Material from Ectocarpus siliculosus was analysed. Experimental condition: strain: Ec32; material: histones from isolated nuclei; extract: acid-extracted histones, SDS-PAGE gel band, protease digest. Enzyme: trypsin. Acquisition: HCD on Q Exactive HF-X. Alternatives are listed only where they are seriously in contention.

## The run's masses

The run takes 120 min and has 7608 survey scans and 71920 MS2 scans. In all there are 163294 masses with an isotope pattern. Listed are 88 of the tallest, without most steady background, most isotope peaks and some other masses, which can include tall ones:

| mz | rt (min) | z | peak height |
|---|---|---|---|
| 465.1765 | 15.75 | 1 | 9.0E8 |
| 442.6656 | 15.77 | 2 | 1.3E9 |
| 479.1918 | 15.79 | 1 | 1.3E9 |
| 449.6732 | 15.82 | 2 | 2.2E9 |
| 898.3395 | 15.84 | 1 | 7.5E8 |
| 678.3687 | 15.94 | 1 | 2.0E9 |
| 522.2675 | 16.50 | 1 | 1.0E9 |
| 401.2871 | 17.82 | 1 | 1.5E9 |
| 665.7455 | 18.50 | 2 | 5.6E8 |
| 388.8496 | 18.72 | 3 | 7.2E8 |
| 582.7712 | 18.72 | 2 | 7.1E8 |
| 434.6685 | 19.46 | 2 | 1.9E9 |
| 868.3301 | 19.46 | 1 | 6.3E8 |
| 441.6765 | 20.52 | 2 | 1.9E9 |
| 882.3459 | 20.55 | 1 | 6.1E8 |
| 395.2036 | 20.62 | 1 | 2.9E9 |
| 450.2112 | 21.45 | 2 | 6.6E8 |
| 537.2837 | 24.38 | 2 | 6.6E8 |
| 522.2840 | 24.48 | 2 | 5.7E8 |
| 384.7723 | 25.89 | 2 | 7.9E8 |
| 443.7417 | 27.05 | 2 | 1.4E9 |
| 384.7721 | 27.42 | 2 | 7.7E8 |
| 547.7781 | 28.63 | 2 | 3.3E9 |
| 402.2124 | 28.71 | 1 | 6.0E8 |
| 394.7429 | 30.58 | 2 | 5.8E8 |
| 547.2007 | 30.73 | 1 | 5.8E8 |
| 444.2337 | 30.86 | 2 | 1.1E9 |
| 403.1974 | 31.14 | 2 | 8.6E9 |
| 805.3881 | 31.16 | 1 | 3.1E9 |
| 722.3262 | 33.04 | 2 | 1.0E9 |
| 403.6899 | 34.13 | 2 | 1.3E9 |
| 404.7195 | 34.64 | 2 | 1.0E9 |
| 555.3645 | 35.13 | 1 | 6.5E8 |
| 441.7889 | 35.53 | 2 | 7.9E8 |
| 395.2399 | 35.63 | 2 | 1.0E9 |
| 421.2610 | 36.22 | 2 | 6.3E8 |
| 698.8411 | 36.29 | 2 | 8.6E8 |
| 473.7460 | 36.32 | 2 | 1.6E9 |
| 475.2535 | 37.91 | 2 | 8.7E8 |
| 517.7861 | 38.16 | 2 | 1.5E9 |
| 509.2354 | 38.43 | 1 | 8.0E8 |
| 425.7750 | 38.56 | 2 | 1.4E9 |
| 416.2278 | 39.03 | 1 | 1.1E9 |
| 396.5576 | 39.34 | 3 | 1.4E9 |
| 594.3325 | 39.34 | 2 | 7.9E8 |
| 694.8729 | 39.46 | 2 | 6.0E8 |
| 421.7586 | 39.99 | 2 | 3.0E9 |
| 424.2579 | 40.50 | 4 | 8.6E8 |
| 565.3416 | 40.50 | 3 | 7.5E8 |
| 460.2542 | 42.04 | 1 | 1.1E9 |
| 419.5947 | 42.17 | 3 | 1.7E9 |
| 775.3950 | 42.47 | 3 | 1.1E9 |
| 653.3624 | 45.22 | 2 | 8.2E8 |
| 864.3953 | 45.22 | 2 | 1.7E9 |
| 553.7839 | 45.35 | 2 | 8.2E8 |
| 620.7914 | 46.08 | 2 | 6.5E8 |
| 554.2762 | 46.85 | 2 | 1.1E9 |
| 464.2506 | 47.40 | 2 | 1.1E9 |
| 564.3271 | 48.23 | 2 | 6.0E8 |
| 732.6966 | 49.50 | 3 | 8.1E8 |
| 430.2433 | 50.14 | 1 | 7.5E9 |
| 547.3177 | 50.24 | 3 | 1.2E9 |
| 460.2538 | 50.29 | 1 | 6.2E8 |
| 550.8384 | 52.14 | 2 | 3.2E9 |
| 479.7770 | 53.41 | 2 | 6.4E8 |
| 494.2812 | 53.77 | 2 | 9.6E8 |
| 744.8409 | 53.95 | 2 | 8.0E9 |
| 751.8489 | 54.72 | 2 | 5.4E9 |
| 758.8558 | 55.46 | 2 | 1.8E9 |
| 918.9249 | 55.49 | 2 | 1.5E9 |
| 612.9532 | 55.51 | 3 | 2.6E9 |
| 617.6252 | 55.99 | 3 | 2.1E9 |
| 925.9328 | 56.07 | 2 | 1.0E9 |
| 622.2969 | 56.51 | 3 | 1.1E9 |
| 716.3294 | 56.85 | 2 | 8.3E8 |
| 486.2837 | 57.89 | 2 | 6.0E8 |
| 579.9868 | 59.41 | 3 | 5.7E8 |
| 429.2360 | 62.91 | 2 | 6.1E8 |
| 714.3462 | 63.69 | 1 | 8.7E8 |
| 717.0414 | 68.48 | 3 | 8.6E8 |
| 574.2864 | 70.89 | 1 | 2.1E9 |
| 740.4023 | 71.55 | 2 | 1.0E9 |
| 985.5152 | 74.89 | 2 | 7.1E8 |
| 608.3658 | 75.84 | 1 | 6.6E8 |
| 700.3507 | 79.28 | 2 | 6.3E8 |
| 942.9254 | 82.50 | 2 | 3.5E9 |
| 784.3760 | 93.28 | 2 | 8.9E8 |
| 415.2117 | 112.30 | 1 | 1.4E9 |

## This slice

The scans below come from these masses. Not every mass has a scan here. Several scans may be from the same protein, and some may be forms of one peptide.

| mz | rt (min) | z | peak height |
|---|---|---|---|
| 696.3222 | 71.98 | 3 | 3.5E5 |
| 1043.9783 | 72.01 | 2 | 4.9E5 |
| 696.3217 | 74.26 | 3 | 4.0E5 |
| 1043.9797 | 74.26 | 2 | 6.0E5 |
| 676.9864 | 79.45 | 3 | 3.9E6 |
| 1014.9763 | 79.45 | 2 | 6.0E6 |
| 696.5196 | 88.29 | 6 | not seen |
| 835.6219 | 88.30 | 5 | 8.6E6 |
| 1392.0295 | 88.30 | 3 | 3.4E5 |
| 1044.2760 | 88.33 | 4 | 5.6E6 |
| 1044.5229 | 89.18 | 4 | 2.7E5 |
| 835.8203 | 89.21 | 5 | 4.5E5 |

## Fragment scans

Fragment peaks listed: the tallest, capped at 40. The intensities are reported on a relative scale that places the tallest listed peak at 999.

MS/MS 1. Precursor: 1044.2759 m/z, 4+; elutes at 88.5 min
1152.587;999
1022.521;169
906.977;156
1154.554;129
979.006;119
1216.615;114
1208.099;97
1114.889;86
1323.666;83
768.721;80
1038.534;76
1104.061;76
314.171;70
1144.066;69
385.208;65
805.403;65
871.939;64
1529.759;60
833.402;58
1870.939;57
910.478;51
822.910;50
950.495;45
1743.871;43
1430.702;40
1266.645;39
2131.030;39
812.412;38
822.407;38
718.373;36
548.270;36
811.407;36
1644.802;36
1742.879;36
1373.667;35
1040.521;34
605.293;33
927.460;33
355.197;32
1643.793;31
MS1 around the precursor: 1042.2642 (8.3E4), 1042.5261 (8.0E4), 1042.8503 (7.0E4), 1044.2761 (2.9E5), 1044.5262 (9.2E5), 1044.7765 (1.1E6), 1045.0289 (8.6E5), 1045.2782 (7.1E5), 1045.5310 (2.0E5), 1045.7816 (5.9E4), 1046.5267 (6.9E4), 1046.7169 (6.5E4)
Labelled peaks: [(906.977, "y16++"), (950.495, "y17++"), (979.006, "y18++"), (1022.521, "y19++"), (1104.061, "y20++"), (1152.587, "y21++"), (768.721, "y21+++"), (1216.615, "y22++"), (811.407, "y22+++"), (314.171, "b3+"), (385.208, "b4+"), (548.270, "b5+"), (605.293, "b6+"), (718.373, "b7+"), (833.402, "b8+"), (1373.667, "b12+"), (1430.702, "b13+"), (1529.759, "b14+"), (1643.793, "b15+"), (822.407, "b15++"), (1742.879, "b16+"), (871.939, "b16++"), (1870.939, "b17+"), (2131.030, "b19+"), (1144.066, "y21-NH3++"), (1208.099, "y22-NH3++"), (927.460, "b17-NH3++"), (805.403, "a8+"), (355.197, "internal PEK"), (822.910, "b15++ iso1"), (1644.802, "b15+ iso1"), (1743.871, "b16+ iso1")]
Sequence: ALEAYGLDPEKWGVNVQPYSGSPANFAAYTALLRPHDR, 0.90
From: Serine hydroxymethyltransferase (SHMT2, D8LFD6)

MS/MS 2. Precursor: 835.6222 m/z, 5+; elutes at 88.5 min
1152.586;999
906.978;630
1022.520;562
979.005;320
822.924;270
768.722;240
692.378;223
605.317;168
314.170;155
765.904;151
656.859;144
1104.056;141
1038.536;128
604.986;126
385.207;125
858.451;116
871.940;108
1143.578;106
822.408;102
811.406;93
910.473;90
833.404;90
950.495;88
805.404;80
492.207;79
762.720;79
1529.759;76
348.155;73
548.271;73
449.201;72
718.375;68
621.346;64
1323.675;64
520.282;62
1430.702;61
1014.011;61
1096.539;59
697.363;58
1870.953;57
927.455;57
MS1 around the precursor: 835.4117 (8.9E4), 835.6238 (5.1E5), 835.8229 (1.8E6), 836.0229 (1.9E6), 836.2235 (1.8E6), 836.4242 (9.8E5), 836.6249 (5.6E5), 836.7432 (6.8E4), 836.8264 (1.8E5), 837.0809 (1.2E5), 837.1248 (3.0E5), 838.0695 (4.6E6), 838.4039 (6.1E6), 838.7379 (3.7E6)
Same neutral mass as scan 1, in a different charge state and at about the same time. Shared peaks include that scan's y16++, y17++, y18++, y19++, y20++, y21++, y21+++ and y22+++.
Labelled peaks: [(621.346, "y10++"), (656.859, "y11++"), (692.378, "y12++"), (765.904, "y13++"), (822.924, "y14++"), (858.451, "y15++"), (906.978, "y16++"), (604.986, "y16+++"), (950.495, "y17++"), (979.005, "y18++"), (1022.520, "y19++"), (1104.056, "y20++"), (1152.586, "y21++"), (768.722, "y21+++"), (811.406, "y22+++"), (314.170, "b3+"), (385.207, "b4+"), (548.271, "b5+"), (718.375, "b7+"), (833.404, "b8+"), (1430.702, "b13+"), (1529.759, "b14+"), (822.408, "b15++"), (871.940, "b16++"), (1014.011, "y19-NH3++"), (1143.578, "y21-H2O++"), (927.455, "b17-NH3++"), (805.404, "a8+"), (348.155, "internal PYS"), (449.201, "internal YGLD"), (492.207, "internal PYSGS"), (697.363, "internal PEKWGV"), (605.317, "y16+++ iso1")]
Sequence: ALEAYGLDPEKWGVNVQPYSGSPANFAAYTALLRPHDR, 0.99
From: Serine hydroxymethyltransferase (SHMT2, D8LFD6)

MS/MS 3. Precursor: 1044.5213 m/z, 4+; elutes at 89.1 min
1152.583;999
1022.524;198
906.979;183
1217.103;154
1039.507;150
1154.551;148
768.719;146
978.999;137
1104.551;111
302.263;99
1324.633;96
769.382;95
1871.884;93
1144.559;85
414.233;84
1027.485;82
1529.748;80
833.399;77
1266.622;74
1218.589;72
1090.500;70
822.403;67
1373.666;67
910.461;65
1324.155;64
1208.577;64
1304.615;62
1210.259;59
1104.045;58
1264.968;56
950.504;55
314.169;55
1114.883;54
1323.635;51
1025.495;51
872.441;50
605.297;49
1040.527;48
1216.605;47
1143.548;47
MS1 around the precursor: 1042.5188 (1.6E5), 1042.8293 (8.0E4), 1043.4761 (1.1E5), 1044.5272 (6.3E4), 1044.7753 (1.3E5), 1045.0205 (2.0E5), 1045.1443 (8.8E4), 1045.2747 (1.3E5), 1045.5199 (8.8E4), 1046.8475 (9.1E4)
Compared with scan 2, this peptide measures about 0.98 Da heavier. The peaks in common include scan 2's b15++, y16++, y17++, y18++, y19++, y20++, y21++ and y21+++.
Labelled peaks: [(906.979, "y16++"), (950.504, "y17++"), (978.999, "y18++"), (1022.524, "y19++"), (1104.045, "y20++"), (1152.583, "y21++"), (768.719, "y21+++"), (1217.103, "y22++"), (1266.622, "y23++"), (1323.635, "y24++"), (1039.507, "y28+++"), (1114.883, "y30+++"), (314.169, "b3+"), (605.297, "b6+"), (833.399, "b8+"), (1373.666, "b12+"), (1529.748, "b14+"), (822.403, "b15++"), (1871.884, "b17+"), (1143.548, "y21-H2O++"), (1208.577, "y22-NH3++"), (1104.551, "y20++ iso1")]
Sequence: ALEAYGLDPEKWGVNVQ(+0.98)PYSGSPANFAAYTALLRPHDR, 0.85; else another sequence or form, 0.15
From: Serine hydroxymethyltransferase (SHMT2, D8LFD6)

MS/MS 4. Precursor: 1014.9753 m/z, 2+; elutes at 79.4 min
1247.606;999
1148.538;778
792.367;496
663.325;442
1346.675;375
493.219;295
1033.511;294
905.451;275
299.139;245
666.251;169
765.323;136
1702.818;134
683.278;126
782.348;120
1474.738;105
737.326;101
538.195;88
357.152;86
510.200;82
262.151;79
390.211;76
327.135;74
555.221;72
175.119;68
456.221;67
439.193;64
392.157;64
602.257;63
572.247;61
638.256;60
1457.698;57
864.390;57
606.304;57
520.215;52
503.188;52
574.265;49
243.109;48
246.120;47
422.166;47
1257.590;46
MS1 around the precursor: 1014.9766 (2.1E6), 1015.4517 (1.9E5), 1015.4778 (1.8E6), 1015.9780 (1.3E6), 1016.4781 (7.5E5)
Labelled peaks: [(175.119, "y1+"), (262.151, "y2+"), (390.211, "y3+"), (493.219, "y4+"), (606.304, "y5+"), (663.325, "y6+"), (792.367, "y7+"), (905.451, "y8+"), (1033.511, "y9+"), (1148.538, "y10+"), (1247.606, "y11+"), (1346.675, "y12+"), (1474.738, "y13+"), (1702.818, "y16+"), (327.135, "b2+"), (555.221, "b5+"), (683.278, "b6+"), (782.348, "b7+"), (1457.698, "y13-NH3+"), (538.195, "b5-NH3+"), (666.251, "b6-NH3+"), (765.323, "b7-NH3+"), (864.390, "b8-NH3+"), (299.139, "a2+"), (243.109, "internal NQ"), (357.152, "internal GGNQ"), (392.157, "internal YGGN")]
Sequence: YYGGNQVVDQIEGLCQSR, 0.99
From: Serine hydroxymethyltransferase (SHMT2, D8LFD6)

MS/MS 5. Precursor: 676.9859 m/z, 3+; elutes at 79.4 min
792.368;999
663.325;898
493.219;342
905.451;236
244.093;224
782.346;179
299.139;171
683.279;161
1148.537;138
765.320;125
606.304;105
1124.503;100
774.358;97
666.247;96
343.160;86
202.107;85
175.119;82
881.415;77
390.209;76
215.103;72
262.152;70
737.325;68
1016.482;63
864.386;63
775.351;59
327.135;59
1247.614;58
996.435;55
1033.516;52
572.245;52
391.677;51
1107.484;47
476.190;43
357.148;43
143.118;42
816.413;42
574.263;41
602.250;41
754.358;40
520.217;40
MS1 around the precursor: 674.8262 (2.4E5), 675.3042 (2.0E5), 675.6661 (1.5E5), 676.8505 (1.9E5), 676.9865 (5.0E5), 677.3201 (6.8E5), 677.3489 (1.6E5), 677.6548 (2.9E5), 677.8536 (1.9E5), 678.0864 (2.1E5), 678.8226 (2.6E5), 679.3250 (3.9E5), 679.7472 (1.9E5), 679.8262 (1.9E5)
The same neutral mass as scan 4, at another charge and at about the same time. The peaks in common include scan 4's y4+, y5+, y6+, y7+, y8+, y9+, y10+ and y11+.
Labelled peaks: [(175.119, "y1+"), (262.152, "y2+"), (390.209, "y3+"), (493.219, "y4+"), (606.304, "y5+"), (663.325, "y6+"), (792.368, "y7+"), (905.451, "y8+"), (1033.516, "y9+"), (1148.537, "y10+"), (1247.614, "y11+"), (327.135, "b2+"), (683.279, "b6+"), (782.346, "b7+"), (881.415, "b8+"), (996.435, "b9+"), (1124.503, "b10+"), (476.190, "y4-NH3+"), (774.358, "y7-H2O+"), (1016.482, "y9-NH3+"), (666.247, "b6-NH3+"), (765.320, "b7-NH3+"), (864.386, "b8-NH3+"), (1107.484, "b10-NH3+"), (299.139, "a2+"), (754.358, "a7+"), (215.103, "internal VD"), (244.093, "internal DQ"), (343.160, "internal VDQ")]
Sequence: YYGGNQVVDQIEGLCQSR, 0.99
From: Serine hydroxymethyltransferase (SHMT2, D8LFD6)

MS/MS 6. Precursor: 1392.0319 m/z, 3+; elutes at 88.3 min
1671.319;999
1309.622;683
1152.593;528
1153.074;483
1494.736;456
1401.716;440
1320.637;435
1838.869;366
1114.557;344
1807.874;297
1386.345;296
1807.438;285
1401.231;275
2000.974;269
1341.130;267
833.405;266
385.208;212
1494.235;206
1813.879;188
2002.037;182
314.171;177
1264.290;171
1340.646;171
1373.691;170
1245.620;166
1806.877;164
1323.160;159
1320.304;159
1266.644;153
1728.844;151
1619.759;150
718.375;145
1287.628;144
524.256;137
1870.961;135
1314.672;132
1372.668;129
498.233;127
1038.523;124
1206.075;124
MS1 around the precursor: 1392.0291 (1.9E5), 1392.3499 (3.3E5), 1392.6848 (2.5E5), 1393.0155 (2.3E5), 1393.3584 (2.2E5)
Same neutral mass as scan 1, in a different charge state and at about the same time. Shared peaks include scan 1's b3+, b4+, b7+, b8+, b12+, b17+ and y21++.
Labelled peaks: [(524.256, "y4+"), (1152.593, "y21++"), (1323.160, "y24++"), (1401.231, "y26++"), (1494.235, "y27++"), (1671.319, "y30++"), (1728.844, "y31++"), (1813.879, "y33++"), (314.171, "b3+"), (385.208, "b4+"), (718.375, "b7+"), (833.405, "b8+"), (1373.691, "b12+"), (1870.961, "b17+"), (1314.672, "y24-NH3++"), (1386.345, "precursor-NH3+++"), (1494.736, "y27++ iso1")]
Sequence: ALEAYGLDPEKWGVNVQPYSGSPANFAAYTALLRPHDR, 0.90
From: Serine hydroxymethyltransferase (SHMT2, D8LFD6)

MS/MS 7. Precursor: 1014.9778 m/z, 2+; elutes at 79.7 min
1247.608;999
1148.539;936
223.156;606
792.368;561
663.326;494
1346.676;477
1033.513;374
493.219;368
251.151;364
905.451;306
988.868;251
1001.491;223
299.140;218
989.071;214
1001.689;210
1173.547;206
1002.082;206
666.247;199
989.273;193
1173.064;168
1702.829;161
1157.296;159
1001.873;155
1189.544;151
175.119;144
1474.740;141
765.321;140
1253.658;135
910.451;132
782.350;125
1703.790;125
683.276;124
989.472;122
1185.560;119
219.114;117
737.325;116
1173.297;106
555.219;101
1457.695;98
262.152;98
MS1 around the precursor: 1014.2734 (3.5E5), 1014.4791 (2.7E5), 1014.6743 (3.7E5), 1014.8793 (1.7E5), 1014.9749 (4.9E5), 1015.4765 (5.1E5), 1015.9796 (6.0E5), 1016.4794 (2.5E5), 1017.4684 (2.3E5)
The same precursor as scan 4 and at about the same time. The peaks in common include that scan's y7+, y8+, y9+, y10+, y11+, y12+, y13+ and y16+.
Labelled peaks: [(175.119, "y1+"), (262.152, "y2+"), (493.219, "y4+"), (663.326, "y6+"), (792.368, "y7+"), (905.451, "y8+"), (1033.513, "y9+"), (1148.539, "y10+"), (1247.608, "y11+"), (1346.676, "y12+"), (1474.740, "y13+"), (1702.829, "y16+"), (555.219, "b5+"), (683.276, "b6+"), (782.350, "b7+"), (666.247, "b6-NH3+"), (765.321, "b7-NH3+"), (299.140, "a2+")]
Sequence: YYGGNQVVDQIEGLCQSR, 0.99
From: Serine hydroxymethyltransferase (SHMT2, D8LFD6)

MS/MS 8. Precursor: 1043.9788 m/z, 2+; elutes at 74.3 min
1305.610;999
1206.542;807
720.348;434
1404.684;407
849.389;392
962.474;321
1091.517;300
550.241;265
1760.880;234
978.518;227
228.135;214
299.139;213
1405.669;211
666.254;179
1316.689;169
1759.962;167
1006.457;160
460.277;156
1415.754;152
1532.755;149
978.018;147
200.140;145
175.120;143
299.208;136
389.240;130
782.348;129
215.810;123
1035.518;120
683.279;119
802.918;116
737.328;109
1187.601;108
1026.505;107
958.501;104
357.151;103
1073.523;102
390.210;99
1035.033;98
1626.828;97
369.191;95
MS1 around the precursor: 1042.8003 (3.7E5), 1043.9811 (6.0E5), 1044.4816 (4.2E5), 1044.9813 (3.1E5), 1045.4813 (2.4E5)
Against scan 7, this peptide measures about 58.00 Da heavier. Shared peaks include scan 7's b6+, b7+ and y1+. Moved by the same mass: scan 7's y9+ to 1091.517, y10+ to 1206.542, y11+ to 1305.610, y12+ to 1404.684.
Labelled peaks: [(175.120, "y1+"), (390.210, "y3+"), (550.241, "y4+"), (720.348, "y6+"), (849.389, "y7+"), (962.474, "y8+"), (1091.517, "y9+"), (1206.542, "y10+"), (1305.610, "y11+"), (1404.684, "y12+"), (683.279, "b6+"), (782.348, "b7+"), (666.254, "b6-NH3+"), (299.139, "a2+"), (200.140, "internal QV-CO"), (228.135, "internal QV"), (357.151, "internal GGNQ")]
Sequence: YYGGNQVVDQ(+0.98)IEGLC(+57.02)QSR, 0.99
From: Serine hydroxymethyltransferase (SHMT2, D8LFD6)

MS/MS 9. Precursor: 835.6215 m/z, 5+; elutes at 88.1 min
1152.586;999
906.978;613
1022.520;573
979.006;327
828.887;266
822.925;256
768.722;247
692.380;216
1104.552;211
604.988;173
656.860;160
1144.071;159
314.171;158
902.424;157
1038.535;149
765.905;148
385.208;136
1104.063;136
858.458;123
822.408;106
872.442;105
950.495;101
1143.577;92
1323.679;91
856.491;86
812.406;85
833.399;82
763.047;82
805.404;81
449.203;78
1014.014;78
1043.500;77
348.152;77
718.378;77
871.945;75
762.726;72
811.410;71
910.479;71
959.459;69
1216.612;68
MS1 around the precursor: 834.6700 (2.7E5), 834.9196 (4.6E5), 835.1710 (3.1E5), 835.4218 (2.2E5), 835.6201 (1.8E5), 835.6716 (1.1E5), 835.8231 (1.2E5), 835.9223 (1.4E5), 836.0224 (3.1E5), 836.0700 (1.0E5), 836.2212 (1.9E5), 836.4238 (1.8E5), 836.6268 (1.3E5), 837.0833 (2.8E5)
Same neutral mass as scan 6, in a different charge state and at about the same time. The peaks in common include scan 6's b3+, b4+, b7+, b8+ and y21++.
Labelled peaks: [(656.860, "y11++"), (692.380, "y12++"), (765.905, "y13++"), (822.925, "y14++"), (858.458, "y15++"), (906.978, "y16++"), (604.988, "y16+++"), (950.495, "y17++"), (979.006, "y18++"), (1022.520, "y19++"), (1104.063, "y20++"), (1152.586, "y21++"), (768.722, "y21+++"), (1216.612, "y22++"), (811.410, "y22+++"), (314.171, "b3+"), (385.208, "b4+"), (718.378, "b7+"), (833.399, "b8+"), (822.408, "b15++"), (871.945, "b16++"), (1014.014, "y19-NH3++"), (1143.577, "y21-H2O++"), (1144.071, "y21-NH3++"), (805.404, "a8+"), (449.203, "internal YGLD"), (872.442, "b16++ iso1")]
Sequence: ALEAYGLDPEKWGVNVQPYSGSPANFAAYTALLRPHDR, 0.90
From: Serine hydroxymethyltransferase (SHMT2, D8LFD6)

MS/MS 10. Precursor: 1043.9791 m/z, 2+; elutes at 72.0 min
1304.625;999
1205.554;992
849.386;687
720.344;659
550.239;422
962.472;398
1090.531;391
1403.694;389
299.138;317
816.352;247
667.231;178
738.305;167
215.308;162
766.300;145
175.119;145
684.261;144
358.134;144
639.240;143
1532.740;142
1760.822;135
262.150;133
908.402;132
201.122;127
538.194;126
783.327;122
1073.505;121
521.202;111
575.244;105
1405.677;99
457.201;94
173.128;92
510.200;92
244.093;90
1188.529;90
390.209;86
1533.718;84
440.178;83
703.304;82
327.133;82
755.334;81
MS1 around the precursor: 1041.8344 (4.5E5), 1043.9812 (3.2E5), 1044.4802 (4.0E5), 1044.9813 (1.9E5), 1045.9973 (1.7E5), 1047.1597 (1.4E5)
Same precursor as scan 8, but 2 min earlier. A modification may sit on another residue here, which would move the fragments between the two sites. The peaks in common include that scan's y1+, y3+, y4+, y6+, y7+ and y8+.
Labelled peaks: [(175.119, "y1+"), (262.150, "y2+"), (390.209, "y3+"), (550.239, "y4+"), (720.344, "y6+"), (849.386, "y7+"), (962.472, "y8+"), (1090.531, "y9+"), (1205.554, "y10+"), (1304.625, "y11+"), (1403.694, "y12+"), (1532.740, "y13+"), (1760.822, "y16+"), (327.133, "b2+"), (684.261, "b6+"), (783.327, "b7+"), (1073.505, "y9-NH3+"), (1188.529, "y10-NH3+"), (538.194, "b5-NH3+"), (667.231, "b6-NH3+"), (766.300, "b7-NH3+"), (299.138, "a2+"), (755.334, "a7+"), (244.093, "internal NQ(+0.98)"), (358.134, "internal GGNQ(+0.98)")]
Sequence: YYGGNQ(+0.98)VVDQIEGLC(+57.02)QSR, 0.90; else YYGGN(+0.98)QVVDQIEGLC(+57.02)QSR, 0.05
Positional isomers that this scan does not fully resolve.
From: Serine hydroxymethyltransferase (SHMT2, D8LFD6)

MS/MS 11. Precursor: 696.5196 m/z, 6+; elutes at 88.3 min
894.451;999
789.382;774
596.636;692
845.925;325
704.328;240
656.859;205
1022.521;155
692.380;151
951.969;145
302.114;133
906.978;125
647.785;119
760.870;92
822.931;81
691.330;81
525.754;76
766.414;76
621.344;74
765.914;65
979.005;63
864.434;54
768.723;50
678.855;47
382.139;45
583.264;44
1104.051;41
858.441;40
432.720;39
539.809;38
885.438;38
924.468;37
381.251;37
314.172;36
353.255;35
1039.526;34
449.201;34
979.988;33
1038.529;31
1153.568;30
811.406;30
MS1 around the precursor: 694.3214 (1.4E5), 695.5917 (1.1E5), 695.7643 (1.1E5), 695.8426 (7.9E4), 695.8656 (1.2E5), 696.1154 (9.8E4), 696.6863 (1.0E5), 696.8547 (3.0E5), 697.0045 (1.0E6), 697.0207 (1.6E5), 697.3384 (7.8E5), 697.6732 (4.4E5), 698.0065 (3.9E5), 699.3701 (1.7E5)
The same neutral mass as scan 1, at another charge and at about the same time. Shared peaks include scan 1's b3+, y16++, y18++, y19++, y20++, y21+++ and y22+++.
Labelled peaks: [(539.809, "y9++"), (621.344, "y10++"), (656.859, "y11++"), (692.380, "y12++"), (765.914, "y13++"), (822.931, "y14++"), (858.441, "y15++"), (906.978, "y16++"), (979.005, "y18++"), (1022.521, "y19++"), (1104.051, "y20++"), (768.723, "y21+++"), (811.406, "y22+++"), (314.172, "b3+"), (449.201, "internal YGLD"), (766.414, "y13++ iso1")]
Sequence: ALEAYGLDPEKWGVNVQPYSGSPANFAAYTALLRPHDR, 0.90
From: Serine hydroxymethyltransferase (SHMT2, D8LFD6)

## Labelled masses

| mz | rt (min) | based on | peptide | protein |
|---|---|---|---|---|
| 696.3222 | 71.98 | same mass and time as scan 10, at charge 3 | YYGGNQ(+0.98)VVDQIEGLC(+57.02)QSR (site uncertain) | SHMT2 |
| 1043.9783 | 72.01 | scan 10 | YYGGNQ(+0.98)VVDQIEGLC(+57.02)QSR (site uncertain) | SHMT2 |
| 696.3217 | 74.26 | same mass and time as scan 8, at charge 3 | YYGGNQVVDQ(+0.98)IEGLC(+57.02)QSR | SHMT2 |
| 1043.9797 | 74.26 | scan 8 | YYGGNQVVDQ(+0.98)IEGLC(+57.02)QSR | SHMT2 |
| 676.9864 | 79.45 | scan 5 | YYGGNQVVDQIEGLCQSR | SHMT2 |
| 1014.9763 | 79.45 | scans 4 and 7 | YYGGNQVVDQIEGLCQSR | SHMT2 |
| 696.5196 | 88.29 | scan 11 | ALEAYGLDPEKWGVNVQPYSGSPANFAAYTALLRPHDR | SHMT2 |
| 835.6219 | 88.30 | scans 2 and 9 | ALEAYGLDPEKWGVNVQPYSGSPANFAAYTALLRPHDR | SHMT2 |
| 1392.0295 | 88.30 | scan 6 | ALEAYGLDPEKWGVNVQPYSGSPANFAAYTALLRPHDR | SHMT2 |
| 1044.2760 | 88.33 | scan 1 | ALEAYGLDPEKWGVNVQPYSGSPANFAAYTALLRPHDR | SHMT2 |
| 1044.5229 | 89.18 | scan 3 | ALEAYGLDPEKWGVNVQ(+0.98)PYSGSPANFAAYTALLRPHDR | SHMT2 |
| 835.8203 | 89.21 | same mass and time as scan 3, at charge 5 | ALEAYGLDPEKWGVNVQ(+0.98)PYSGSPANFAAYTALLRPHDR | SHMT2 |

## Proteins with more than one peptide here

- Scans 1, 2, 3, 4, 5, 6, 7, 8, 9, 10 and 11: 2 peptides of Serine hydroxymethyltransferase (SHMT2, D8LFD6). These scans cover residues 72-127 of its 471 residues.